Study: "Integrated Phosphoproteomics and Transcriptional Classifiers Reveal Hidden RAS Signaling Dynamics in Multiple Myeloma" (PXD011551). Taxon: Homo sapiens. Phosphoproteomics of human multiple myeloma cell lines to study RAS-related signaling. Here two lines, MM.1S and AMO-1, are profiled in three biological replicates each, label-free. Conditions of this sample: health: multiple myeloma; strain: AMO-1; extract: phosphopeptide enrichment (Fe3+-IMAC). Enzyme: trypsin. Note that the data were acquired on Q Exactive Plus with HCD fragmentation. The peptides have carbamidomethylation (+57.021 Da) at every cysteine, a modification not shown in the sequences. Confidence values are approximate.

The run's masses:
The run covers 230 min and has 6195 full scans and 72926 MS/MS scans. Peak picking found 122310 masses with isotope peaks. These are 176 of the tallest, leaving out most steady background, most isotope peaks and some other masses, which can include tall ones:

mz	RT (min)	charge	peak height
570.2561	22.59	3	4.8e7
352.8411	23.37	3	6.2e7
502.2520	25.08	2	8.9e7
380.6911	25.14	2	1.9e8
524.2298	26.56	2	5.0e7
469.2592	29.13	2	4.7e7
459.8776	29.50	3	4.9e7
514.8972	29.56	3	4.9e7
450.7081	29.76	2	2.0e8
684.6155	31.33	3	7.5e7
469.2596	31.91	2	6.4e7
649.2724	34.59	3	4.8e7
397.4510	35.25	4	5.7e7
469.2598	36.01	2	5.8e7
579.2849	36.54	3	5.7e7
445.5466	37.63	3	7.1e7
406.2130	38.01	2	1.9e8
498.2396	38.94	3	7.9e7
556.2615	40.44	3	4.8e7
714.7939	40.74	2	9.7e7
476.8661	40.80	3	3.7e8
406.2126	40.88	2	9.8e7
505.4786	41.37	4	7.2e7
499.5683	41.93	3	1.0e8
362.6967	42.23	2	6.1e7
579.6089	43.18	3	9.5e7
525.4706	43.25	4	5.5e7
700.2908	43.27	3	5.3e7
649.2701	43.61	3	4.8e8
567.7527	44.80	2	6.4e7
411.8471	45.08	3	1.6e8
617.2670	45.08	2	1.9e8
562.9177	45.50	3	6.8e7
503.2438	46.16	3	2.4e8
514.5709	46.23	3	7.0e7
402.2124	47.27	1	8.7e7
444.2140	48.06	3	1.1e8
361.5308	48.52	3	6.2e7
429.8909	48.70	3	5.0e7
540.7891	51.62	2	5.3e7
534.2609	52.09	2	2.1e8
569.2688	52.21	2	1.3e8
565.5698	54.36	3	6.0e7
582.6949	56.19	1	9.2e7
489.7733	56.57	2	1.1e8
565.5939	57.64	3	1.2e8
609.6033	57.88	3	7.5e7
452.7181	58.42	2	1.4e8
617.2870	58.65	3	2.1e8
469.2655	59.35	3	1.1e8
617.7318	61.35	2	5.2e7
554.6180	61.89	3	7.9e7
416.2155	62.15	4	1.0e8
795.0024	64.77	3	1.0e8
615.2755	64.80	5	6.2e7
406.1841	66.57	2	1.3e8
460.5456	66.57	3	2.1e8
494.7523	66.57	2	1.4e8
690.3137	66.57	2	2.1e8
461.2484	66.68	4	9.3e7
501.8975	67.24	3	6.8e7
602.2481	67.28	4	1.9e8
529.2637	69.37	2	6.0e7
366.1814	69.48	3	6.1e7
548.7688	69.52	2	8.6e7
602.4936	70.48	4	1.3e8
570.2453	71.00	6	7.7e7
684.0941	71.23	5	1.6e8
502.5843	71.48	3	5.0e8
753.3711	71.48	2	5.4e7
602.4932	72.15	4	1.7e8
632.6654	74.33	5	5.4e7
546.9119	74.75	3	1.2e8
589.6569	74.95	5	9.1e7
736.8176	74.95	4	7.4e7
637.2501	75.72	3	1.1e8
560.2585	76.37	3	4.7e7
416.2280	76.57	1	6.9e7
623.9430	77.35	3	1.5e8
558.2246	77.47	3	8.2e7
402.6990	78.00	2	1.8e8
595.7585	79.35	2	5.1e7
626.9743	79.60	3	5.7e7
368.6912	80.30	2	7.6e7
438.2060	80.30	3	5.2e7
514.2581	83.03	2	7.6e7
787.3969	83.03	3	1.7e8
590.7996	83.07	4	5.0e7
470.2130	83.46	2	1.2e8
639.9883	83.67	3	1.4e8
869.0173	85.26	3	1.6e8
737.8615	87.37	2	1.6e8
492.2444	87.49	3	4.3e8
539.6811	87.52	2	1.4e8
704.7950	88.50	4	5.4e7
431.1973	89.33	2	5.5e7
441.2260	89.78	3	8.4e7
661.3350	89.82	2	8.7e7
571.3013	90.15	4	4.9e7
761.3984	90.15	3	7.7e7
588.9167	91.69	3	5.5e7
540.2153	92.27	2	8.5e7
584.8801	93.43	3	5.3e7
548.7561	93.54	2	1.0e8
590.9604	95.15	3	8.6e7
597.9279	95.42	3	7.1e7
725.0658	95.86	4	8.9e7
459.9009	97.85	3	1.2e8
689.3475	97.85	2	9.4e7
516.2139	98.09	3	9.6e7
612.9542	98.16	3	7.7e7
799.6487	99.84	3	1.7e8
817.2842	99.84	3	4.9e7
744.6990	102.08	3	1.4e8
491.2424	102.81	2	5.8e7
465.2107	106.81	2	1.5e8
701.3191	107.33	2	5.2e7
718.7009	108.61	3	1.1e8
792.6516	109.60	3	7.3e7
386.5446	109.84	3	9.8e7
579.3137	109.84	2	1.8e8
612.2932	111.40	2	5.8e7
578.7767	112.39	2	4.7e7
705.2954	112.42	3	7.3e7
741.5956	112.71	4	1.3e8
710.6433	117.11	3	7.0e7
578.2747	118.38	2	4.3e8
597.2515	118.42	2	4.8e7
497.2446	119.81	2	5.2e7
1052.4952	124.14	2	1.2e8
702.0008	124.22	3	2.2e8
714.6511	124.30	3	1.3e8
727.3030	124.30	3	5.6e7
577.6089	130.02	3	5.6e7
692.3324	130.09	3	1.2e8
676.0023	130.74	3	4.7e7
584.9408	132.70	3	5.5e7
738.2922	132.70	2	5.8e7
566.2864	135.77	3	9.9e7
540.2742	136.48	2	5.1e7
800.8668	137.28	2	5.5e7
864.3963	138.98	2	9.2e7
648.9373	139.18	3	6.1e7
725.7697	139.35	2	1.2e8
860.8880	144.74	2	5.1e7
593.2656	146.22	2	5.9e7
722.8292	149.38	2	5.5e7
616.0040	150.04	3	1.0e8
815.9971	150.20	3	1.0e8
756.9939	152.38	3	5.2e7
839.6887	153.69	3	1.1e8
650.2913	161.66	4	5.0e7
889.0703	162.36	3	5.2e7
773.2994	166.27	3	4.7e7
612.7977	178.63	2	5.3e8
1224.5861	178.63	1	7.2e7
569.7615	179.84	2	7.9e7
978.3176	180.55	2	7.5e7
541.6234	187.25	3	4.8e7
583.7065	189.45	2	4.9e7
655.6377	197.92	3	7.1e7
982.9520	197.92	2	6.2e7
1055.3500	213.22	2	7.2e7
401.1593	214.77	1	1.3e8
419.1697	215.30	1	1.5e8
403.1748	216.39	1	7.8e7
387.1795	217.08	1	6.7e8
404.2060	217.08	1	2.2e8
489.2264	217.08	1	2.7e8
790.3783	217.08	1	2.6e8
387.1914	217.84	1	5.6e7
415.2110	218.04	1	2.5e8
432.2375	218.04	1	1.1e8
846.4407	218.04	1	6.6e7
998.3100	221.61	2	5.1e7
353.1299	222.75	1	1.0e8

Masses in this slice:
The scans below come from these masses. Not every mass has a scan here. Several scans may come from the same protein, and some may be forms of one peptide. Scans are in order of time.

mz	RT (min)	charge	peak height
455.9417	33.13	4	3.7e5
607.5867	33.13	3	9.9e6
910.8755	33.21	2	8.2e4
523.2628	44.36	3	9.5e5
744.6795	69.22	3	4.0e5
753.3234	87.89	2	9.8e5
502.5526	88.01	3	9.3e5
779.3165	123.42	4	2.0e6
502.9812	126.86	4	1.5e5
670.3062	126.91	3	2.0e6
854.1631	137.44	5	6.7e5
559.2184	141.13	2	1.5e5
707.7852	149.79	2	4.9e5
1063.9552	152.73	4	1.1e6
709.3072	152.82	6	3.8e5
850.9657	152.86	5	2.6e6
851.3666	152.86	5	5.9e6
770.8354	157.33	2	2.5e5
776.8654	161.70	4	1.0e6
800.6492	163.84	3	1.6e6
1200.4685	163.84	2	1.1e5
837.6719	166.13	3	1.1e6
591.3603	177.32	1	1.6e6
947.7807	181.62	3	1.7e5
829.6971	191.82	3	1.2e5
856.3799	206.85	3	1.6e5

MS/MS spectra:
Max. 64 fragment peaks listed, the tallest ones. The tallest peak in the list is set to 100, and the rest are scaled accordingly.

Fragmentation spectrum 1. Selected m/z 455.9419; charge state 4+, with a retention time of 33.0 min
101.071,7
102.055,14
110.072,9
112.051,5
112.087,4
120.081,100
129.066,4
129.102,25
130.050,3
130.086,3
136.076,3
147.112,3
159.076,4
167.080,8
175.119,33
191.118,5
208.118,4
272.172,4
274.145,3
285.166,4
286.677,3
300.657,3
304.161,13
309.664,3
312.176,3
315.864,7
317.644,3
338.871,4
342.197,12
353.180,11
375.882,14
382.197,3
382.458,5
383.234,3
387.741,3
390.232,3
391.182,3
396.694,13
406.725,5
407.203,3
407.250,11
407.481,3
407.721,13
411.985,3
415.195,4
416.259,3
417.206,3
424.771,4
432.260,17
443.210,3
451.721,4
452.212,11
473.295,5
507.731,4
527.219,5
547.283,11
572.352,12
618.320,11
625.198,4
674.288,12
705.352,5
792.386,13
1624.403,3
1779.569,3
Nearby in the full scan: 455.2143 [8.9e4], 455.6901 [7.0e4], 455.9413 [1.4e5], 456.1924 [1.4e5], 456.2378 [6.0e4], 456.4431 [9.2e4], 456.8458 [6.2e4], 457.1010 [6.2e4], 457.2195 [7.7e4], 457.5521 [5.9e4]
Peak assignments:
imm F	120.081
y1	175.119
y3	432.260
imm E	102.055
y7++	396.694
y7	792.386
y2	304.161
b6-H3PO4	674.288
y4	547.283
y5	618.320
y6++	353.180
y8-NH3++	452.212
imm Q	101.071
y6	705.352
a2	191.118
imm R-NH3	112.087
internal-SA	159.076
y8-H2O++	451.721
y3-NH3++	208.118
y5++	309.664
y5-H2O++	300.657
y4++	274.145
Proposed sequence: FARS(+79.97)DDEQSSADKER [near certain]
Protein: Aryl hydrocarbon receptor nuclear translocator (ARNT, P27540)

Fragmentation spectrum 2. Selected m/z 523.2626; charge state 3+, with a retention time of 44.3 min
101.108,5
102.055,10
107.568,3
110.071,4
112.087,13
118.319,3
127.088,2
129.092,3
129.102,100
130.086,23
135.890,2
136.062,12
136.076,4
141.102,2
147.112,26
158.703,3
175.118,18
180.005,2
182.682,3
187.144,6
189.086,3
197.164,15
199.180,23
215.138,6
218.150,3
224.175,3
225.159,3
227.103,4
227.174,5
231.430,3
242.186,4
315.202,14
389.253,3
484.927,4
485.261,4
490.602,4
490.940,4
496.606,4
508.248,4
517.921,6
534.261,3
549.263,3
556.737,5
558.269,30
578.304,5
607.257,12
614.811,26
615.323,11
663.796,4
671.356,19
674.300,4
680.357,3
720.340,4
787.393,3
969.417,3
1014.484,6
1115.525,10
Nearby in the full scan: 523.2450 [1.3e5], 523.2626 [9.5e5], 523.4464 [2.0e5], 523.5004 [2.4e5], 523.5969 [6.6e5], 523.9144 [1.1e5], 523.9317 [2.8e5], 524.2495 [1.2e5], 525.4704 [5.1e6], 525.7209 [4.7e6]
Peak assignments:
y1-H2O	129.102
y10-H3PO4++	558.269
y1	147.112
y11-H3PO4++	614.811
y1-NH3	130.086
internal-LI-CO	199.180
y12-H3PO4++	671.356
y3	315.202
imm R-NH3	112.087
y10++	607.257
y10-H3PO4	1115.525
imm E	102.055
internal-IT-CO	187.144
internal-IT	215.138
y9-H3PO4	1014.484
internal-LI	227.174
b10-H3PO4++	578.304
a1	101.108
y9++	556.737
b2	242.186
y12++	720.340
y11++	663.796
parent-H3PO4+++ isotope	490.940
parent-H3PO4+++	490.602
b2-NH3	225.159
b2-H2O	224.175
y2	218.150
internal-TS	189.086
Proposed sequence: KLITSEEERS(+79.97)PAK [very likely] / KLITS(+79.97)EEERSPAK [long shot]
These differ only in where the modification sits.
Protein: TP53-binding protein 1 (TP53BP1, Q12888)

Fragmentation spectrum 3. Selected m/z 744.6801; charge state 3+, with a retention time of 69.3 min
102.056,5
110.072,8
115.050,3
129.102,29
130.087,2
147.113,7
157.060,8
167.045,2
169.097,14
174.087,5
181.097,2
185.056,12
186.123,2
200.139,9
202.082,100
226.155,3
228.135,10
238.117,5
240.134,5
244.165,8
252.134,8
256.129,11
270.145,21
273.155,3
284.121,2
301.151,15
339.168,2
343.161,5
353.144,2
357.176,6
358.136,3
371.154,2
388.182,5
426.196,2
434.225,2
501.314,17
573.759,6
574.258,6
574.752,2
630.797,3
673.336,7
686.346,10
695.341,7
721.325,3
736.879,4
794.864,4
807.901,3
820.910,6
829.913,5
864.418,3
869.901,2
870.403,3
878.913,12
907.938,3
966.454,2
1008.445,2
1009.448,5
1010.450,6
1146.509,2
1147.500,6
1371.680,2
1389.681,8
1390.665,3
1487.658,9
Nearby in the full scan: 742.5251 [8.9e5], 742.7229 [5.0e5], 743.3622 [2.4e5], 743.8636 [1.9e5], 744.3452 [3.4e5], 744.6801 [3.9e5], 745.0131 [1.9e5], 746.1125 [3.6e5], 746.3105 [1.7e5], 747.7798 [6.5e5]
Peak assignments:
b2	202.082
y1-H2O	129.102
internal-PAT	270.145
y4	501.314
b3	301.151
internal-PA	169.097
b2-NH3	185.056
y17++	878.913
internal-SPA	256.129
internal-PAT-H2O	252.134
y1	147.113
internal-SPAT	357.176
a2	174.087
b4	388.182
y17-H3PO4++	829.913
internal-SPA-H2O	238.117
internal-SSPA	343.161
y15++	794.864
a3	273.155
y7	870.403
b3-NH3	284.121
y17-H2O++	869.901
y1-NH3	130.087
b4-NH3	371.154
Proposed sequence: SNVSSPATPTASSSSSTT(+79.97)PTRK selected as M+1 [toss-up] / SNVSSPATPTASSSSS(+79.97)TTPTRK selected as M+1 [long shot] / SNVSSPATPTASSSSST(+79.97)TPTRK selected as M+1 [long shot]
These differ only in where the modification sits.
Protein: TP53-binding protein 1 (TP53BP1, Q12888), if the peptide is right

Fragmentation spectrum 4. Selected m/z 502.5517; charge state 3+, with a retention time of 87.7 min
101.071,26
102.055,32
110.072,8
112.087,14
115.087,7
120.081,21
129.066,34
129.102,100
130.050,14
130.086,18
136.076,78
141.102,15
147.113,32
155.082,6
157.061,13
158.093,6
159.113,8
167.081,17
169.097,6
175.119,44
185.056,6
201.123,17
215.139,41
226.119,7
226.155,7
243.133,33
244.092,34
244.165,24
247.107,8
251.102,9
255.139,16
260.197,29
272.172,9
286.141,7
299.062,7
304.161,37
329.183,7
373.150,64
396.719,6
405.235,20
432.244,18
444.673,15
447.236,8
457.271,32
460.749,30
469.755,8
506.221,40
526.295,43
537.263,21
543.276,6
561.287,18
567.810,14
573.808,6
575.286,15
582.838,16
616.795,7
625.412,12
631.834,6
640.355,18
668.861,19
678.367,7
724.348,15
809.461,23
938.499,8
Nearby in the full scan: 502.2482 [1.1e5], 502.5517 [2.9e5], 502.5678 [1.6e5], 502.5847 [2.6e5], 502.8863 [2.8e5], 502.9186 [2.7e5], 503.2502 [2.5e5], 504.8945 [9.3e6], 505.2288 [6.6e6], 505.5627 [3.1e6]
Peak assignments:
y1-H2O	129.102
imm Y	136.076
a1	102.055
y1	147.113
y2	260.197
y1-NH3	130.086
y5	561.287
y4	432.244
y10-H3PO4++	575.286
y6	724.348
internal-GDL	286.141
y5-H2O	543.276
Proposed sequence: EEKS(+79.97)VEYEGDLK [near certain]
Protein: TP53-binding protein 1 (TP53BP1, Q12888)

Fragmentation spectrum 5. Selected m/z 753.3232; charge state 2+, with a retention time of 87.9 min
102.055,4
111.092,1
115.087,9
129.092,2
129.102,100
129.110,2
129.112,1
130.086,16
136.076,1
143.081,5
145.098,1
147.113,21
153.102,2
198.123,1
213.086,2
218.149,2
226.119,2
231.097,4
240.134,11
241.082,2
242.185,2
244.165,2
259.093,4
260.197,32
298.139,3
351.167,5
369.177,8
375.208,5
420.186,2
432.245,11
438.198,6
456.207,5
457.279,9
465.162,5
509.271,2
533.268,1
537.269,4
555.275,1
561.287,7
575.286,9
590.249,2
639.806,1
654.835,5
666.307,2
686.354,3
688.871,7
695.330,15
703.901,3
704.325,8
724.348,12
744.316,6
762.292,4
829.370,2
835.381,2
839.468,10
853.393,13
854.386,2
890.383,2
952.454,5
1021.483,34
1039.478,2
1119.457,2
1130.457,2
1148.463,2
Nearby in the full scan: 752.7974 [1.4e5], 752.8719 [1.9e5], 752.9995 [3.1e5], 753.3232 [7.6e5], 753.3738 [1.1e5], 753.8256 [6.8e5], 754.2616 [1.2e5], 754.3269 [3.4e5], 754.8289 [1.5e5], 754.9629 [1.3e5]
Same neutral mass as scan 4, at another charge and at about the same time. The peaks in common include scan 4's y1, y2, y4, y5 and y6.
Peak assignments:
y1-H2O	129.102
y9-H3PO4	1021.483
y2	260.197
y1	147.113
y1-NH3	130.086
y7	853.393
y6	724.348
y4	432.245
b3-H2O	369.177
y5	561.287
parent-H2O++	744.316
y8	952.454
b4-H3PO4	456.207
internal-YEGD	465.162
a1	102.055
a2	231.097
b2	259.093
b2-H2O	241.082
y7-H2O	835.381
y2-H2O	242.185
y9	1119.457
b10-H3PO4	1148.463
imm Y	136.076
b5-H3PO4	555.275
Proposed sequence: EEKS(+79.97)VEYEGDLK [near certain]
Protein: TP53-binding protein 1 (TP53BP1, Q12888)

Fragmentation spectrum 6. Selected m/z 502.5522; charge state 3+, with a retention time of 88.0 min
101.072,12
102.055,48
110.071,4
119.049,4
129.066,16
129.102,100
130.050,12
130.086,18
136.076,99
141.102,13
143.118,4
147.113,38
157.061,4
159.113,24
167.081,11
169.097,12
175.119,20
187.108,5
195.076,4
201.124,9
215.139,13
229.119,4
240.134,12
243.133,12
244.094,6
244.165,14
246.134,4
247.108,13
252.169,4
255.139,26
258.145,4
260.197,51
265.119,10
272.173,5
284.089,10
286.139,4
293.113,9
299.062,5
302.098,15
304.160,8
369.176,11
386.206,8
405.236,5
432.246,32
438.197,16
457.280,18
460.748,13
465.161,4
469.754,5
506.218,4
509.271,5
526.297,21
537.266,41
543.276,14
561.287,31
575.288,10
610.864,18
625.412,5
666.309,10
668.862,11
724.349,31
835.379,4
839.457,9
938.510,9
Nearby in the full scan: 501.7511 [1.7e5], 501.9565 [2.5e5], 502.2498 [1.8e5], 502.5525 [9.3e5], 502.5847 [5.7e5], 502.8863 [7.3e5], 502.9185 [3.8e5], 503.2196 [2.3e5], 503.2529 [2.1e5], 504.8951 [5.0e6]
The same precursor as scan 4 and at about the same time. The peaks in common include scan 4's y1, y2, y4, y5 and y6.
Peak assignments:
y1-H2O	129.102
imm Y	136.076
y2	260.197
a1	102.055
y1	147.113
y4	432.246
y6	724.349
y5	561.287
y1-NH3	130.086
internal-EGD	302.098
y5-H2O	543.276
b3-H2O	369.176
y10-H3PO4++	575.288
internal-EGD-H2O	284.089
y7-H2O	835.379
internal-GDL	286.139
internal-YEGD	465.161
Proposed sequence: EEKS(+79.97)VEYEGDLK [near certain]
Protein: TP53-binding protein 1 (TP53BP1, Q12888)

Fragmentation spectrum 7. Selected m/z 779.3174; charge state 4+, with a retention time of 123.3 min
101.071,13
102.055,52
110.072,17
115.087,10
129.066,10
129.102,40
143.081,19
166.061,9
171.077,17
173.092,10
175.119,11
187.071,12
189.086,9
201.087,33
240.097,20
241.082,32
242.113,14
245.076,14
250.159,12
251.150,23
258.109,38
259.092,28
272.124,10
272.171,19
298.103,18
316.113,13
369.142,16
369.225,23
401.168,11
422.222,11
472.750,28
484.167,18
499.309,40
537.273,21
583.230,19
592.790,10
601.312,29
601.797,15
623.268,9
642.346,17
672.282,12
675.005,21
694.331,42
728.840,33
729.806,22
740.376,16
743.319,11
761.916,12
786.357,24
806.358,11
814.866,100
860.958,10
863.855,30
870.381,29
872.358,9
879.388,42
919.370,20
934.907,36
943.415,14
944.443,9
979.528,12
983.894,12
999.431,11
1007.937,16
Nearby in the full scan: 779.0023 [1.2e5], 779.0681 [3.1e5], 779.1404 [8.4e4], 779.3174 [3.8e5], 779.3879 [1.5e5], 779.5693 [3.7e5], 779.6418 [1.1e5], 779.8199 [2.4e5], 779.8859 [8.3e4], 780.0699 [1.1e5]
Peak assignments:
y16-H3PO4++	814.866
a1	102.055
y17-H3PO4++	879.388
y13++	694.331
y4	499.309
internal-EQ	258.109
internal-AE	201.087
y14-H3PO4++	728.840
internal-EE-H2O	241.082
y16++	863.855
y9++	472.750
internal-EE	259.092
y15-H3PO4++	786.357
y10++	537.273
internal-EQ-H2O	240.097
y17-H2O++	919.370
b6-H2O	583.230
internal-AA	143.081
y2	272.171
b3-H2O	298.103
b5-H2O	484.167
y19-H3PO4++	1007.937
y18-H3PO4++	943.415
b2	245.076
b3	316.113
imm Q	101.071
b7	672.282
y18-NH3++	983.894
y4++	250.159
internal-DA	187.071
y1	175.119
b8	743.319
internal-AAEE	401.168
y8++	422.222
y11-NH3++	592.790
internal-AT	173.092
internal-AAE	272.124
internal-AA-CO	115.087
internal-GA	129.066
b9	872.358
Proposed sequence: EDAEGVAAEEEQEGDS(+79.97)GEQETGATDARPR selected as M+1 [near certain]
Protein: DnaJ homolog subfamily C member 1 (DNAJC1, Q96KC8)

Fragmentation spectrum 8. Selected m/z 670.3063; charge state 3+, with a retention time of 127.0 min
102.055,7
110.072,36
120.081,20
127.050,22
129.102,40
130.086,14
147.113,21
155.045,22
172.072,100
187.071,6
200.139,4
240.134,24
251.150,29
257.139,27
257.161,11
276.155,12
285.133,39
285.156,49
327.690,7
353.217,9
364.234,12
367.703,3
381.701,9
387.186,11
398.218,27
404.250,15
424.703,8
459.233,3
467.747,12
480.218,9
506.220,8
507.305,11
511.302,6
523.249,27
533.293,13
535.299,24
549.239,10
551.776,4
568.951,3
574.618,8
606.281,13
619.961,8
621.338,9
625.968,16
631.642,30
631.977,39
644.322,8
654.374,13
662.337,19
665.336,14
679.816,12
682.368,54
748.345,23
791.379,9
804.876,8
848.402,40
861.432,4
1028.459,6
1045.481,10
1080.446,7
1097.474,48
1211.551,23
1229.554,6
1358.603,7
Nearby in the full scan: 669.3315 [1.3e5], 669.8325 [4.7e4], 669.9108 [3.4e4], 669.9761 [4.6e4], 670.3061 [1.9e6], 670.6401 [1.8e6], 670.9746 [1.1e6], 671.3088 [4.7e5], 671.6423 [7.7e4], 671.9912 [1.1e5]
Peak assignments:
b2	172.072
b6	682.368
b3	285.156
y1-H2O	129.102
y7	848.402
internal-HF	285.133
imm H	110.072
internal-LH	251.150
internal-HF-CO	257.139
internal-LHF	398.218
y9-H3PO4++	523.249
b5	535.299
b2-NH3	155.045
y1	147.113
imm F	120.081
y5	662.337
y3	404.250
b6-NH3	665.336
y1-NH3	130.086
y4	533.293
a6	654.374
y2	276.155
internal-LLH	364.234
a3	257.161
y6-H2O++	387.186
a5	507.305
y9-H3PO4	1045.481
y6	791.379
y8-NH3++	480.218
b7-NH3++	381.701
y5-H2O	644.322
y7++	424.703
imm E	102.055
internal-LLHF	511.302
internal-GE	187.071
y11-H3PO4	1229.554
Proposed sequence: GNLLHFPSS(+79.97)QGEEEKEK [very likely] / GNLLHFPS(+79.97)SQGEEEKEK [long shot]
These differ only in where the modification sits.
Protein: TP53-binding protein 1 (TP53BP1, Q12888)

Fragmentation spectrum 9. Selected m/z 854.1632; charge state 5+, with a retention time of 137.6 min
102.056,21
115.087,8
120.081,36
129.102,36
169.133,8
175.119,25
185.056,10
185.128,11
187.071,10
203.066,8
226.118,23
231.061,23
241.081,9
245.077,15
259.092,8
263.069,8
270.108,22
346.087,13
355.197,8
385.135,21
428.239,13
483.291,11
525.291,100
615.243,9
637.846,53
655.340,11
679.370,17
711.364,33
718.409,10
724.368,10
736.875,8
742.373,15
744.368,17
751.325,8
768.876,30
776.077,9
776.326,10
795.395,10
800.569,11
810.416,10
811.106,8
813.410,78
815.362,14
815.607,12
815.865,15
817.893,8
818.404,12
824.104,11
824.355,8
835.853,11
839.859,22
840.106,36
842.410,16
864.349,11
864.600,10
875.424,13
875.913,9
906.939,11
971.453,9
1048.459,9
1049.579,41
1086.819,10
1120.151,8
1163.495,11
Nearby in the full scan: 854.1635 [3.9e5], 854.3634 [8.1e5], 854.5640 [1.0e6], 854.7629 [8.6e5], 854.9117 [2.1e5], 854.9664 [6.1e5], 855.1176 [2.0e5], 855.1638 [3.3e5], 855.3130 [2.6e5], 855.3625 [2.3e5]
Peak assignments:
y9++	525.291
b9	813.410
y11++	637.846
y9	1049.579
imm F	120.081
y12++	711.364
y13++	768.876
y1	175.119
internal-PQ	226.118
internal-DD	231.061
internal-PGD	270.108
internal-PGDD	385.135
imm E	102.056
y14++	842.410
b8	742.373
y7++	428.239
b7	655.340
y15++	906.939
b9-H2O	795.395
y14-CH4SO++	810.416
b8-H2O	724.368
y6	718.409
internal-GE	187.071
internal-EE-H2O	241.081
y16++	971.453
y13-CH4SO++	736.875
internal-DD-CO	203.066
internal-DM(+15.99)	263.069
internal-EE	259.092
internal-EKP	355.197
Proposed sequence: GSGEKPVSAPGDDTES(+79.97)LHS(+79.97)QGEEEFDM(+15.99)PQPPHGHVLHR [long shot] / GSGEKPVSAPGDDT(+79.97)ESLHS(+79.97)QGEEEFDM(+15.99)PQPPHGHVLHR [long shot] / GSGEKPVSAPGDDT(+79.97)ES(+79.97)LHSQGEEEFDM(+15.99)PQPPHGHVLHR [long shot]
These differ only in where the modification sits.
Protein: TP53-binding protein 1 (TP53BP1, Q12888)

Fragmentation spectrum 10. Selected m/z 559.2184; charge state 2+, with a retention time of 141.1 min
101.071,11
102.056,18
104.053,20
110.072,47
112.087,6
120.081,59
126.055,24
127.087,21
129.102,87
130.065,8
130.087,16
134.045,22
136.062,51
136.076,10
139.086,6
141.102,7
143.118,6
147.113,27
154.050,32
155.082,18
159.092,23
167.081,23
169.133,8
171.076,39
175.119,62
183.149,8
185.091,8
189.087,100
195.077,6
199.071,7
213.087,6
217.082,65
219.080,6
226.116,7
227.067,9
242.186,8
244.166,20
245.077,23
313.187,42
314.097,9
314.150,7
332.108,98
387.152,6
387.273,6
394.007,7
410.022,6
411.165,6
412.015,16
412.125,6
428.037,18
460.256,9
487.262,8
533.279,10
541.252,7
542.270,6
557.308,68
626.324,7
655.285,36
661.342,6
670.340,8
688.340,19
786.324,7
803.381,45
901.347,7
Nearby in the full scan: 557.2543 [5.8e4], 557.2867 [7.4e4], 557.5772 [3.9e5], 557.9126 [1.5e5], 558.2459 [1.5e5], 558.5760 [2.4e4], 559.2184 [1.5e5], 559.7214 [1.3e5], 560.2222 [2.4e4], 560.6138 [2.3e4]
Peak assignments:
a2	189.087
b3	332.108
y1-H2O	129.102
y5-H3PO4	557.308
b2	217.082
imm F	120.081
y7-H3PO4	803.381
y3-H3PO4	313.187
y5	655.285
y1	147.113
internal-ED	245.077
y2	244.166
imm M	104.053
imm E	102.056
y1-NH3	130.087
y4-H3PO4	460.256
internal-ED-H2O	227.067
b3-H2O	314.097
y6	786.324
b2-H2O	199.071
y7	901.347
y3	411.165
internal-PFS(+79.97)	412.125
Proposed sequence: SEDMPFS(+79.97)PK [near certain]
Protein: TP53-binding protein 1 (TP53BP1, Q12888)

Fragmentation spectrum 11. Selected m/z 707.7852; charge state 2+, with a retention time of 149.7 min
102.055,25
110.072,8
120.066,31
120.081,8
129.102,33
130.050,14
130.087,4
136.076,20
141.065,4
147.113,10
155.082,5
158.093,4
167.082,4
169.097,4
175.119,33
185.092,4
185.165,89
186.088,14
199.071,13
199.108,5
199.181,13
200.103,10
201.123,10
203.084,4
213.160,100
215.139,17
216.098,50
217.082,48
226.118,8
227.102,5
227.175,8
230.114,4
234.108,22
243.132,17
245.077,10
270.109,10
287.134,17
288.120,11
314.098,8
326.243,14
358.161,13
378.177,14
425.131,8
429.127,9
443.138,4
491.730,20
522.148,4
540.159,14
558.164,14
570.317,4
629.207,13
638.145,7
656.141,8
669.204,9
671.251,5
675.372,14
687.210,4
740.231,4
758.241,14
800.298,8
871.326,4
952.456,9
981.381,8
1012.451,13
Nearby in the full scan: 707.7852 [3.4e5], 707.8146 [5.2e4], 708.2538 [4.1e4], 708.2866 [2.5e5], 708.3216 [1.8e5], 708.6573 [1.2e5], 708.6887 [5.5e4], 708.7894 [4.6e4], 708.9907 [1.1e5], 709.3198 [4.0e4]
Peak assignments:
b2	213.160
a2	185.165
y2-H2O	216.098
y2-NH3	217.082
y1	120.066
y1-H2O	102.055
y2	234.108
internal-IE-CO	215.139
y3-H2O	287.134
internal-IE	243.132
internal-AN	186.088
b3	326.243
internal-IED	358.161
internal-LI-CO	199.181
b9-H3PO4	1012.451
y3-NH3	288.120
internal-ED	245.077
b8	981.381
internal-LI	227.175
internal-AN-CO	158.093
b5	570.317
Proposed sequence: VLIEDT(+79.97)DDEANT [near certain]
Protein: Solute carrier family 53 member 1 (XPR1, Q9UBH6)

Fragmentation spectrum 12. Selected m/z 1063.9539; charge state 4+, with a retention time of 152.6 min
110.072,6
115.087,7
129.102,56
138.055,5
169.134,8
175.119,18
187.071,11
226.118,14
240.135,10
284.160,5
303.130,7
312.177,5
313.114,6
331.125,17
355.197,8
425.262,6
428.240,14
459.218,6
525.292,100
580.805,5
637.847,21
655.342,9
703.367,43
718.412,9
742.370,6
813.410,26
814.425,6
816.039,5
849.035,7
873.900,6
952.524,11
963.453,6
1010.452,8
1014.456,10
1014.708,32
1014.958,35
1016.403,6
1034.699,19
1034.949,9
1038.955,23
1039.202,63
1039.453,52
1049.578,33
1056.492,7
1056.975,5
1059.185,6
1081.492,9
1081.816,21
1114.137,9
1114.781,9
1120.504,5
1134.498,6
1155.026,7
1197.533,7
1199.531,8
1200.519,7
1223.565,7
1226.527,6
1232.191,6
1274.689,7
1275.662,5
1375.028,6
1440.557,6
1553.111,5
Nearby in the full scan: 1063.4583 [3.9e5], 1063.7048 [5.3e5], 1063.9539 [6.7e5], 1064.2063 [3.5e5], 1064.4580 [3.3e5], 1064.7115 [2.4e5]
Peak assignments:
y9++	525.292
parent-H3PO4++++ isotope	1039.202
parent-H3PO4++++ 2nd isotope	1039.453
y12++	703.367
y9	1049.578
b9	813.410
parent-H3PO4++++	1038.955
y11++	637.847
y1	175.119
b4	331.125
y7++	428.240
internal-PQ	226.118
internal-GE	187.071
y8	952.524
y6	718.412
b7	655.342
internal-EKP	355.197
y20-H3PO4++	1155.026
y21-H3PO4++	1223.565
a4	303.130
y18++	1056.492
y11	1274.689
b13	1197.533
imm H	110.072
b5	459.218
b8	742.370
b4-H2O	313.114
y16++	963.453
b18-H3PO4++	873.900
y3	425.262
parent-NH3++++	1059.185
y2	312.177
y10-NH3++	580.805
internal-PVS	284.160
Proposed sequence: GSGEKPVSAPGDDTES(+79.97)LHS(+79.97)QGEEEFDMPQPPHGHVLHR selected as M+2 [toss-up] / GSGEKPVSAPGDDT(+79.97)ESLHS(+79.97)QGEEEFDMPQPPHGHVLHR selected as M+2 [toss-up]
These differ only in where the modification sits.
Protein: TP53-binding protein 1 (TP53BP1, Q12888)

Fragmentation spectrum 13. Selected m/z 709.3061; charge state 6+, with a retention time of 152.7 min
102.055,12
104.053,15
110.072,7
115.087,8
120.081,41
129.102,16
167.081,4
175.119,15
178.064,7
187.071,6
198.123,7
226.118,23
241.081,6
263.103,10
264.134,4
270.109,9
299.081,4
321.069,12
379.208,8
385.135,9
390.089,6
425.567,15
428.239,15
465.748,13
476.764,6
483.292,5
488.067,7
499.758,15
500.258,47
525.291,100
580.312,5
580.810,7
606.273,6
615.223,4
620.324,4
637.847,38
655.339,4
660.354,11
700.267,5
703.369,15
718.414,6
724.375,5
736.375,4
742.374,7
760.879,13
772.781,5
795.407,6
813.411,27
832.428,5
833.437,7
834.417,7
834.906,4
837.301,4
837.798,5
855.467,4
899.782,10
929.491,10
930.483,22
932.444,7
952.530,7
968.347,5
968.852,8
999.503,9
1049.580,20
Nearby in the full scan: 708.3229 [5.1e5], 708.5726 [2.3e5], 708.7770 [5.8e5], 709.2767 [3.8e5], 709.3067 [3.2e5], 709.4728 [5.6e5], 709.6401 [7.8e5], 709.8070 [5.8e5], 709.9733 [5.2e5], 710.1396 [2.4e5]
Peak assignments:
y9++	525.291
imm F	120.081
y11++	637.847
b9	813.411
internal-PQ	226.118
y9	1049.580
y1	175.119
y7++	428.239
y11+++	425.567
imm M	104.053
y12++	703.369
y13++	760.879
imm E	102.055
internal-FD	263.103
internal-PGD	270.109
internal-PGDD	385.135
y14++	834.417
y8	952.530
internal-PQ-CO	198.123
y10-NH3++	580.810
imm H	110.072
b8	742.374
y8++	476.764
b9-H2O	795.407
y6	718.414
internal-GE	187.071
b7	655.339
y7	855.467
internal-PGDDTE	615.223
Proposed sequence: GSGEKPVSAPGDDTES(+79.97)LHS(+79.97)QGEEEFDMPQPPHGHVLHR [long shot] / GSGEKPVSAPGDDT(+79.97)ES(+79.97)LHSQGEEEFDMPQPPHGHVLHR [long shot] / GSGEKPVSAPGDDT(+79.97)ESLHS(+79.97)QGEEEFDMPQPPHGHVLHR [long shot]
These differ only in where the modification sits.
Protein: TP53-binding protein 1 (TP53BP1, Q12888)

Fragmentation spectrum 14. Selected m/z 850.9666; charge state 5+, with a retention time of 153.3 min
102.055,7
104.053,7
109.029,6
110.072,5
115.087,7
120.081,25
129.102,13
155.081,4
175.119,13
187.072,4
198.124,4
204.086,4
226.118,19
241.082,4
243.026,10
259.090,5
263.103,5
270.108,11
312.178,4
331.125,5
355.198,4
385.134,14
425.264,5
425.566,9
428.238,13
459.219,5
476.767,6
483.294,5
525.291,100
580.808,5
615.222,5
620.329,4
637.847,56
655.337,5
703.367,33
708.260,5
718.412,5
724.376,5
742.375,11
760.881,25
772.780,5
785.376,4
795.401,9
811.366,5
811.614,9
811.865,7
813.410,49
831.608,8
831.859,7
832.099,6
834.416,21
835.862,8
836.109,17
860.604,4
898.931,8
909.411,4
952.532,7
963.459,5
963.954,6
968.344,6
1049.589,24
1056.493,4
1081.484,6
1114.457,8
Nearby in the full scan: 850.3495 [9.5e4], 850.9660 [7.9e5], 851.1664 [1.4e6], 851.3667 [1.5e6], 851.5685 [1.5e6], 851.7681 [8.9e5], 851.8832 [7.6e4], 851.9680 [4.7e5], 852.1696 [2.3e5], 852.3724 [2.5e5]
Peak assignments:
y9++	525.291
y11++	637.847
b9	813.410
y12++	703.367
y13++	760.881
imm F	120.081
y14++	834.416
internal-PQ	226.118
internal-PGDD	385.134
y7++	428.238
y1	175.119
internal-PGD	270.108
b8	742.375
y11+++	425.566
b9-H2O	795.401
y28+++	1114.457
y15++	898.931
y8	952.532
imm E	102.055
imm M	104.053
y16++ isotope	963.954
y8++	476.767
b7	655.337
y6	718.412
imm H	110.072
internal-EE	259.090
y10-NH3++	580.808
b4	331.125
internal-FD	263.103
b5	459.219
y3	425.264
y16++	963.459
internal-PGDDTE	615.222
internal-GE	187.072
y2	312.178
internal-PG	155.081
internal-EKP	355.198
y18++	1056.493
internal-EE-H2O	241.082
internal-PQ-CO	198.124
Proposed sequence: GSGEKPVSAPGDDTES(+79.97)LHS(+79.97)QGEEEFDMPQPPHGHVLHR [toss-up] / GSGEKPVSAPGDDT(+79.97)ES(+79.97)LHSQGEEEFDMPQPPHGHVLHR [long shot] / GSGEKPVSAPGDDT(+79.97)ESLHS(+79.97)QGEEEFDMPQPPHGHVLHR [long shot]
These differ only in where the modification sits.
Protein: TP53-binding protein 1 (TP53BP1, Q12888)

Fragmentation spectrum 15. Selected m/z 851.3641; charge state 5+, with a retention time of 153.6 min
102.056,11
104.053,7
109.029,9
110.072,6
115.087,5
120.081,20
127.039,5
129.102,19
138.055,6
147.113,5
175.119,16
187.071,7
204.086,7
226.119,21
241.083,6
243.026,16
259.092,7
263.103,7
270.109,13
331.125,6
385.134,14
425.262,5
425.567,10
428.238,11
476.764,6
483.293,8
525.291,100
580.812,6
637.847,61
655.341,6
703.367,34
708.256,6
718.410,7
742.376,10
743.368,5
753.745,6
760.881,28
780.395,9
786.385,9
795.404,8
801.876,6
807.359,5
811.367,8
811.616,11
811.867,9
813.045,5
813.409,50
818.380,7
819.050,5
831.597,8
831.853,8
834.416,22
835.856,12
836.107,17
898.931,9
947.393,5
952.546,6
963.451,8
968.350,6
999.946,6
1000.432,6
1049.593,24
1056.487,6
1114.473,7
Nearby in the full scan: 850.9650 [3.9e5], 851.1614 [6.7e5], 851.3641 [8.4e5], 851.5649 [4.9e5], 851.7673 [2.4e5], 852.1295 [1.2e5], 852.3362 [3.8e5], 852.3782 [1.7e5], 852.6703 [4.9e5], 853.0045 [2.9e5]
Peak assignments:
y9++	525.291
y11++	637.847
b9	813.409
y12++	703.367
y13++	760.881
y14++	834.416
internal-PQ	226.119
imm F	120.081
y1	175.119
internal-PGDD	385.134
internal-PGD	270.109
imm E	102.056
y7++	428.238
b8	742.376
y11+++	425.567
y15++	898.931
b9-H2O	795.404
y16++	963.451
internal-FD	263.103
internal-EE	259.092
imm M	104.053
internal-GE	187.071
y6	718.410
y18++	1056.487
y10-NH3++	580.812
imm H	110.072
b7	655.341
internal-EE-H2O	241.083
y8++	476.764
b4	331.125
y3	425.262
Proposed sequence: GSGEKPVSAPGDDTES(+79.97)LHS(+79.97)QGEEEFDMPQPPHGHVLHR selected as M+2 [long shot] / GSGEKPVSAPGDDT(+79.97)ES(+79.97)LHSQGEEEFDMPQPPHGHVLHR selected as M+2 [long shot] / GSGEKPVSAPGDDT(+79.97)ESLHS(+79.97)QGEEEFDMPQPPHGHVLHR selected as M+2 [long shot]
These differ only in where the modification sits.
Protein: TP53-binding protein 1 (TP53BP1, Q12888)

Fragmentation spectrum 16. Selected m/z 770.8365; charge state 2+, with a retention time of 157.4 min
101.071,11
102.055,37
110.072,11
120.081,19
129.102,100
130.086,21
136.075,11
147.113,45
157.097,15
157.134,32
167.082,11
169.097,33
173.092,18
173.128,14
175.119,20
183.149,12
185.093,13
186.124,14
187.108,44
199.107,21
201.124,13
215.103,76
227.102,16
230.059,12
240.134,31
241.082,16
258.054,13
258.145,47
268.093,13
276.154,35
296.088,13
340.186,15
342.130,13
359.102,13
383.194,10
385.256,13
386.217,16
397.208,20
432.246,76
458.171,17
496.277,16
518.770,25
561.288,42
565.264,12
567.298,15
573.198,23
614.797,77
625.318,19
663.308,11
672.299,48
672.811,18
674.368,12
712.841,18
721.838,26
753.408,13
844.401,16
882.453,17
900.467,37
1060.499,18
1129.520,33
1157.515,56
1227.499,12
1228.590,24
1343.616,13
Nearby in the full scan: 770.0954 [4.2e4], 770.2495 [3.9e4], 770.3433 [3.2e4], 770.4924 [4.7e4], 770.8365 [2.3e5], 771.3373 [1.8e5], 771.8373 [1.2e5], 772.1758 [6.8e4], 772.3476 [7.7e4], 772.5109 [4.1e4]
Peak assignments:
y1-H2O	129.102
y11-H3PO4++	614.797
y4	432.246
b2	215.103
y2-H2O	258.145
y1	147.113
a2	187.108
y5	561.288
imm E	102.055
y8	900.467
y2	276.154
y10-H3PO4	1129.520
y11-H3PO4	1228.590
y1-NH3	130.086
internal-EP-CO	199.107
internal-PLEG	397.208
internal-PLEGVE	625.318
y9	1060.499
y8-H2O	882.453
y7++	386.217
internal-EP	227.102
internal-PLEGV	496.277
internal-EPL	340.186
internal-GV	157.097
y12-H3PO4	1343.616
y7-H2O	753.408
y10-H3PO4++	565.264
y10	1227.499
y6	674.368
b4-H3PO4	383.194
Proposed sequence: VDVS(+79.97)CEPLEGVEK [near certain]
Protein: TP53-binding protein 1 (TP53BP1, Q12888)

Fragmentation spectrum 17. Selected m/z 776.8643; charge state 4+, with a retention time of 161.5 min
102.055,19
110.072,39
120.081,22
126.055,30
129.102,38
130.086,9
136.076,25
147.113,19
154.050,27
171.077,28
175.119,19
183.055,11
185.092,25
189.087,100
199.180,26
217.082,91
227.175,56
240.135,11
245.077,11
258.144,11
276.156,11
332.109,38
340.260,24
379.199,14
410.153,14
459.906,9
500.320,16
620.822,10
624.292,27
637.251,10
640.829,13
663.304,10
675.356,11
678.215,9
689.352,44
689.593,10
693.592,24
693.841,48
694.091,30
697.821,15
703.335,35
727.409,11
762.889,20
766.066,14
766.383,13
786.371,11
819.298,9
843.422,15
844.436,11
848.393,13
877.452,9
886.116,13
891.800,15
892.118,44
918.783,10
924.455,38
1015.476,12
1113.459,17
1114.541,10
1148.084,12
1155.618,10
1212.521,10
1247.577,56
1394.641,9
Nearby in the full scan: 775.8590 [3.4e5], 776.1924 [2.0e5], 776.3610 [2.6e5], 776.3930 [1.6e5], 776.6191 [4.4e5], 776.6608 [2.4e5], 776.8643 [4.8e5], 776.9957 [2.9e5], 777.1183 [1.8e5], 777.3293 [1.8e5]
Peak assignments:
a2	189.087
b2	217.082
y11	1247.577
y24++++ isotope	693.841
imm H	110.072
y1-H2O	129.102
b3	332.109
y24+++	924.455
y24++++ 2nd isotope	694.091
y11++	624.292
y24++++	693.592
imm F	120.081
y1	147.113
imm E	102.055
y12++	697.821
y7	848.393
y20++	1148.084
y2	276.156
b14++	786.371
y2-H2O	258.144
y1-NH3	130.086
y12	1394.641
Proposed sequence: SEDPPTT(+79.97)PIRGNLLHFPSSQGEEEKEK selected as M+2 [likely] / SEDPPT(+79.97)TPIRGNLLHFPSSQGEEEKEK selected as M+2 [long shot] / SEDPPT(+79.97)TPIRGN(+0.98)LLHFPSSQGEEEKEK selected as M+1 [long shot]
Protein: TP53-binding protein 1 (TP53BP1, Q12888)

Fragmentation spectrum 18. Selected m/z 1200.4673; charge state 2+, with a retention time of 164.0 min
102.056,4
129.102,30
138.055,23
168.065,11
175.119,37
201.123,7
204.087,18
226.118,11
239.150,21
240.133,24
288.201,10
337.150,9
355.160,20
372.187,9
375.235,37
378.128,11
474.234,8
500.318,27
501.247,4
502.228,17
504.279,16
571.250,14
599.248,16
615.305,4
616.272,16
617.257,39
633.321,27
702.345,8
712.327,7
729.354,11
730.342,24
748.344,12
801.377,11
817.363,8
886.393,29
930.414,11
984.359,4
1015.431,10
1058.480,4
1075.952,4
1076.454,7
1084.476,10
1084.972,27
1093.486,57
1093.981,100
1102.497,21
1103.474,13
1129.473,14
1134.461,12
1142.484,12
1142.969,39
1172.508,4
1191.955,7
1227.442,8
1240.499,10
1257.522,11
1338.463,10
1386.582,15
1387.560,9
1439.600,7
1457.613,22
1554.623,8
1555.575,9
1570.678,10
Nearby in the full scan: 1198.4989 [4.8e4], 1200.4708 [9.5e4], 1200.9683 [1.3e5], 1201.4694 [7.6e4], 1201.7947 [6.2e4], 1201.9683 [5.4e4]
Peak assignments:
b5-NH3	617.257
y3	375.235
y1	175.119
y5	633.321
b6-NH3	730.342
b2-NH3	240.133
b2-H2O	239.150
b3-NH3	355.160
b4-NH3	502.228
b5-H2O	616.272
y4	504.279
y6	748.344
internal-DFD	378.128
b6-H2O	729.354
b7-NH3	801.377
b8-NH3	930.414
y2	288.201
b3	372.187
y7-H3PO4	817.363
y10-H3PO4	1227.442
b13-H3PO4	1554.623
parent-NH3++	1191.955
b9-NH3	1058.480
y5-H2O	615.305
b4-H2O	501.247
imm E	102.056
y8-H3PO4	984.359
Proposed sequence: QKDFDIAEQNES(+79.97)S(+79.97)DEESLR [near certain]
Protein: DnaJ homolog subfamily C member 1 (DNAJC1, Q96KC8)

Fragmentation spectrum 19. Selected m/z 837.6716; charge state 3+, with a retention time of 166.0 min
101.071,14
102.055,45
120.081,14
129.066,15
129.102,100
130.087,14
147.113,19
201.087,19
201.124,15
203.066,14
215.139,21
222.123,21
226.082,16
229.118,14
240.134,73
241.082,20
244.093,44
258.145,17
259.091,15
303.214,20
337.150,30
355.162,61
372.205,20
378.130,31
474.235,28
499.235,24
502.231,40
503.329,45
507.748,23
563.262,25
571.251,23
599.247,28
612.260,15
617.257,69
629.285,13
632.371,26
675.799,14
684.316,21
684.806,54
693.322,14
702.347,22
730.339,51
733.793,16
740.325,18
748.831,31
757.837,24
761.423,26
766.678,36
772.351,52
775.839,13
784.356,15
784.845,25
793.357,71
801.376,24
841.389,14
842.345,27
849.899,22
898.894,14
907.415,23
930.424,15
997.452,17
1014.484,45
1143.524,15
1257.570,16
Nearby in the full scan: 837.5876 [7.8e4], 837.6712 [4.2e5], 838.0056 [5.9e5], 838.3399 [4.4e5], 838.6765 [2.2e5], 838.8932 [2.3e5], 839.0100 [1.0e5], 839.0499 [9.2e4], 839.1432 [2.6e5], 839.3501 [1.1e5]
Peak assignments:
y1-H2O	129.102
b2	240.134
b5	617.257
b3	355.162
b6	730.339
y4	503.329
imm E	102.055
b4	502.231
internal-DFD	378.130
b3-H2O	337.150
b5-H2O	599.247
a4	474.235
y14-H3PO4++	842.345
y6	761.423
y5	632.371
b7	801.376
a6	702.347
b2-H2O	222.123
y6-H2O++	372.205
y2	303.214
y1	147.113
b7-NH3	784.356
b8	930.424
imm F	120.081
y1-NH3	130.087
imm Q	101.071
y15-H3PO4++	898.894
Proposed sequence: (-17.03)-QKDFDIAEQNES(+79.97)S(+79.97)DEESLRK [near certain]
Protein: DnaJ homolog subfamily C member 1 (DNAJC1, Q96KC8)

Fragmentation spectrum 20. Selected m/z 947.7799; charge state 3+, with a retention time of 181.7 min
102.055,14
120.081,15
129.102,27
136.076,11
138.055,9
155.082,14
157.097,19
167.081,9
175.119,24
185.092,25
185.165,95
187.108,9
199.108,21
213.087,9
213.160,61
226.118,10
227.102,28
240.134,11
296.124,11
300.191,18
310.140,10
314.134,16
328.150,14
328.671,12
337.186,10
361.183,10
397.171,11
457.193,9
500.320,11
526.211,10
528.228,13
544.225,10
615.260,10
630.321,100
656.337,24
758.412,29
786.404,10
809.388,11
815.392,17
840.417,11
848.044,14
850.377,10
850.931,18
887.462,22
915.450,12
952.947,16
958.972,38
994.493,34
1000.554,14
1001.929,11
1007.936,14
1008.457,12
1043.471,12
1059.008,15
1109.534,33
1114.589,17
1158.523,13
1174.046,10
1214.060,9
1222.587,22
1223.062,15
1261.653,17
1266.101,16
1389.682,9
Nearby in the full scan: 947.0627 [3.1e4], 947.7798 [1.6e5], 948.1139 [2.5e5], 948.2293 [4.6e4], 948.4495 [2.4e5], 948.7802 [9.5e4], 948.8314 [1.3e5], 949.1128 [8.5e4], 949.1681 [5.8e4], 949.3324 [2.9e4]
Peak assignments:
y6	630.321
a2	185.165
b2	213.160
y17-H3PO4++	958.972
y18-H3PO4++	994.493
y20-H3PO4++	1109.534
y7	758.412
internal-PE	227.102
internal-SP	185.092
y1	175.119
y22-H3PO4++	1222.587
y8	887.462
internal-PE-CO	199.108
internal-SP-CO	157.097
b3	300.191
y15-H3PO4++	850.931
y10	1114.589
y11	1261.653
y23-H3PO4++	1266.101
internal-SPE	314.134
y19-H3PO4++	1059.008
imm F	120.081
y21++	1223.062
imm E	102.055
y9	1000.554
internal-PET	328.150
y22+++	848.044
internal-PETEA	528.228
y20++	1158.523
y16-H3PO4++	915.450
b10	1043.471
internal-SPE-H2O	296.124
internal-PET-H2O	310.140
y14-H3PO4++	786.404
y3	361.183
y21-H3PO4++	1174.046
internal-PETEAS	615.260
internal-VS	187.108
internal-PETE	457.193
internal-SP-H2O	167.081
y21-H2O++	1214.060
Proposed sequence: LVSPETEASEES(+79.97)LQFNLEKPATGER [very likely]
Protein: TP53-binding protein 1 (TP53BP1, Q12888)

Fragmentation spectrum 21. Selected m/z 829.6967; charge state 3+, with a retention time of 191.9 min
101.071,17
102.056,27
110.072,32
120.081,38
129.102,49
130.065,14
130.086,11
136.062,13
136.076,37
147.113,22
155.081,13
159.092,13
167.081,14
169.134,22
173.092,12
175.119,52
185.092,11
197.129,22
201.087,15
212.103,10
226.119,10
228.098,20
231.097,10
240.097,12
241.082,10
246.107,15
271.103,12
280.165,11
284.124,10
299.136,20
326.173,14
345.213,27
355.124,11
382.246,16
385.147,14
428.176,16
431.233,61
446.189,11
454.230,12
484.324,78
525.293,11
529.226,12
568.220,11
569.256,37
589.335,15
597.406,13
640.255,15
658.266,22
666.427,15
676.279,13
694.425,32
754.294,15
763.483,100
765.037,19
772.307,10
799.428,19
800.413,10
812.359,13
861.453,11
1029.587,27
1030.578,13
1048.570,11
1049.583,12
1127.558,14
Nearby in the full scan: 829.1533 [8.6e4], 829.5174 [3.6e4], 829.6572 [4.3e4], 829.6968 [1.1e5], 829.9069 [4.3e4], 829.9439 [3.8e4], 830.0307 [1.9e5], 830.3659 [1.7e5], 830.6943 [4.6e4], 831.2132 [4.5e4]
Peak assignments:
y7-H3PO4	763.483
y4	484.324
y7++	431.233
y1	175.119
internal-PVEQD	569.256
imm E	102.056
b7-H2O	658.266
b4-H2O	299.136
b3-H2O	228.098
imm Q	101.071
b5-H2O	428.176
y7-H3PO4++	382.246
y6-H3PO4	666.427
b3	246.107
internal-EPV	326.173
b7	676.279
y5	597.406
internal-PVEQ	454.230
b6-H2O	529.226
y7	861.453
b5	446.189
Proposed sequence: SGTAETEPVEQDS(+79.97)SQPS(+79.97)LPLVR [likely] / SGTAETEPVEQDSS(+79.97)QPS(+79.97)LPLVR [long shot]
These differ only in where the modification sits.
Protein: TP53-binding protein 1 (TP53BP1, Q12888)

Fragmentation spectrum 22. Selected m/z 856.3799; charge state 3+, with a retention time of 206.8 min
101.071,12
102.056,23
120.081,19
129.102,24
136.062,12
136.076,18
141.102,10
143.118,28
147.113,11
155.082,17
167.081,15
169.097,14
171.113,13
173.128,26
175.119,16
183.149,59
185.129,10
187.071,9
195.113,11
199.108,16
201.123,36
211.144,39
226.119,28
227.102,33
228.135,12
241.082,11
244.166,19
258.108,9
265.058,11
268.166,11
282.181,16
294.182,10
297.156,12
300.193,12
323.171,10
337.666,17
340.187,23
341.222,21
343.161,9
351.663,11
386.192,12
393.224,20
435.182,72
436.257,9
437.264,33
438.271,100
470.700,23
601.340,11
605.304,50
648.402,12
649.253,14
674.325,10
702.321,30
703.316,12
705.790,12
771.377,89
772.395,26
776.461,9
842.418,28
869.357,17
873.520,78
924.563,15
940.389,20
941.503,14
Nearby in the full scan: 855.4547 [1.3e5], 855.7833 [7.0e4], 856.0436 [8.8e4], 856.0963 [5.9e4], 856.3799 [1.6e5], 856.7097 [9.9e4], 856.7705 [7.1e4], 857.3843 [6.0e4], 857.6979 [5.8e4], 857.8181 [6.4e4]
Peak assignments:
y7-H3PO4	771.377
y7++	435.182
y5	605.304
b2	201.123
y8-H3PO4	842.418
a2	173.128
y8++	470.700
y8	940.389
y3	393.224
imm F	120.081
y6-H3PO4++	337.666
y7	869.357
y1	175.119
b3-H2O	282.181
b3	300.193
imm Q	101.071
y7-H3PO4++	386.192
internal-VAP	268.166
y6-H3PO4	674.325
internal-VQD	343.161
Proposed sequence: SLVQDS(+79.97)LSTNSSDLVAPS(+79.97)PDAFR selected as M+1 [long shot] / SLVQDSLS(+79.97)TNSSDLVAPS(+79.97)PDAFR selected as M+1 [long shot] / SLVQDSLSTNSS(+79.97)DLVAPS(+79.97)PDAFR selected as M+1 [long shot] / SLVQDSLSTNS(+79.97)SDLVAPS(+79.97)PDAFR selected as M+1 [long shot]
These differ only in where the modification sits.
Protein: TP53-binding protein 1 (TP53BP1, Q12888), if the peptide is right

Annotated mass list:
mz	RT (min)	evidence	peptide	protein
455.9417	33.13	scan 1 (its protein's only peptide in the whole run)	FARS(+79.97)DDEQSSADKER	ARNT (rests on one peptide)
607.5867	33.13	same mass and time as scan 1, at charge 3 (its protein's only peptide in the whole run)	FARS(+79.97)DDEQSSADKER	ARNT (rests on one peptide)
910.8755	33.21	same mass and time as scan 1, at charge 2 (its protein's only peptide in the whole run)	FARS(+79.97)DDEQSSADKER	ARNT (rests on one peptide)
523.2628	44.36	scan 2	KLITSEEERS(+79.97)PAK (site uncertain)	TP53BP1
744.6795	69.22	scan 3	SNVSSPATPTASSSSSTT(+79.97)PTRK selected as M+1 (only a guess)	TP53BP1, if the peptide is right
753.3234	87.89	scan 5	EEKS(+79.97)VEYEGDLK	TP53BP1
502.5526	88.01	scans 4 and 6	EEKS(+79.97)VEYEGDLK	TP53BP1
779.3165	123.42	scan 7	EDAEGVAAEEEQEGDS(+79.97)GEQETGATDARPR selected as M+1	DNAJC1
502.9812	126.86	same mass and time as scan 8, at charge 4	GNLLHFPSS(+79.97)QGEEEKEK (site uncertain)	TP53BP1
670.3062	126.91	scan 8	GNLLHFPSS(+79.97)QGEEEKEK (site uncertain)	TP53BP1
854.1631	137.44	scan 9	GSGEKPVSAPGDDTES(+79.97)LHS(+79.97)QGEEEFDM(+15.99)PQPPHGHVLHR (site uncertain)	TP53BP1
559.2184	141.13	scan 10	SEDMPFS(+79.97)PK	TP53BP1
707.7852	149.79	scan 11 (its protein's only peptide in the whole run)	VLIEDT(+79.97)DDEANT	XPR1 (rests on one peptide)
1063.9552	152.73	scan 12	GSGEKPVSAPGDDTES(+79.97)LHS(+79.97)QGEEEFDMPQPPHGHVLHR selected as M+2 (site uncertain)	TP53BP1
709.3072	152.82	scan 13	GSGEKPVSAPGDDTES(+79.97)LHS(+79.97)QGEEEFDMPQPPHGHVLHR (site uncertain)	TP53BP1
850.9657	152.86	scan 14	GSGEKPVSAPGDDTES(+79.97)LHS(+79.97)QGEEEFDMPQPPHGHVLHR (site uncertain)	TP53BP1
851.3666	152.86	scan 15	GSGEKPVSAPGDDTES(+79.97)LHS(+79.97)QGEEEFDMPQPPHGHVLHR selected as M+2 (site uncertain)	TP53BP1
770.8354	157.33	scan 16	VDVS(+79.97)CEPLEGVEK	TP53BP1
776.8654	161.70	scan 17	SEDPPTT(+79.97)PIRGNLLHFPSSQGEEEKEK selected as M+2 (modification uncertain)	TP53BP1
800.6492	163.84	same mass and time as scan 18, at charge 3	QKDFDIAEQNES(+79.97)S(+79.97)DEESLR	DNAJC1
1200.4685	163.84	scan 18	QKDFDIAEQNES(+79.97)S(+79.97)DEESLR	DNAJC1
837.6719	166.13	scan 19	(-17.03)-QKDFDIAEQNES(+79.97)S(+79.97)DEESLRK	DNAJC1
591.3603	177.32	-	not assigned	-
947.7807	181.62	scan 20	LVSPETEASEES(+79.97)LQFNLEKPATGER	TP53BP1
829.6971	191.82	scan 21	SGTAETEPVEQDS(+79.97)SQPS(+79.97)LPLVR (site uncertain)	TP53BP1
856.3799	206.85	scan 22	SLVQDS(+79.97)LSTNSSDLVAPS(+79.97)PDAFR selected as M+1 (only a guess)	TP53BP1, if the peptide is right

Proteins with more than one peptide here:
- Scans 2, 4, 5, 6, 8, 9, 10, 12, 13, 14, 15, 16, 17, 20 and 21: 9 peptides of TP53-binding protein 1 (TP53BP1, Q12888). These scans cover residues 259-267, 768-780, 806-839, 991-1015, 1050-1076, 1201-1238 and 1669-1681 of its 1972 residues. Scans 3 and 22 may belong here too.
- Scans 7, 18 and 19: 3 peptides of DnaJ homolog subfamily C member 1 (DNAJC1, Q96KC8). These scans cover residues 415-443 and 468-487 of its 554 residues.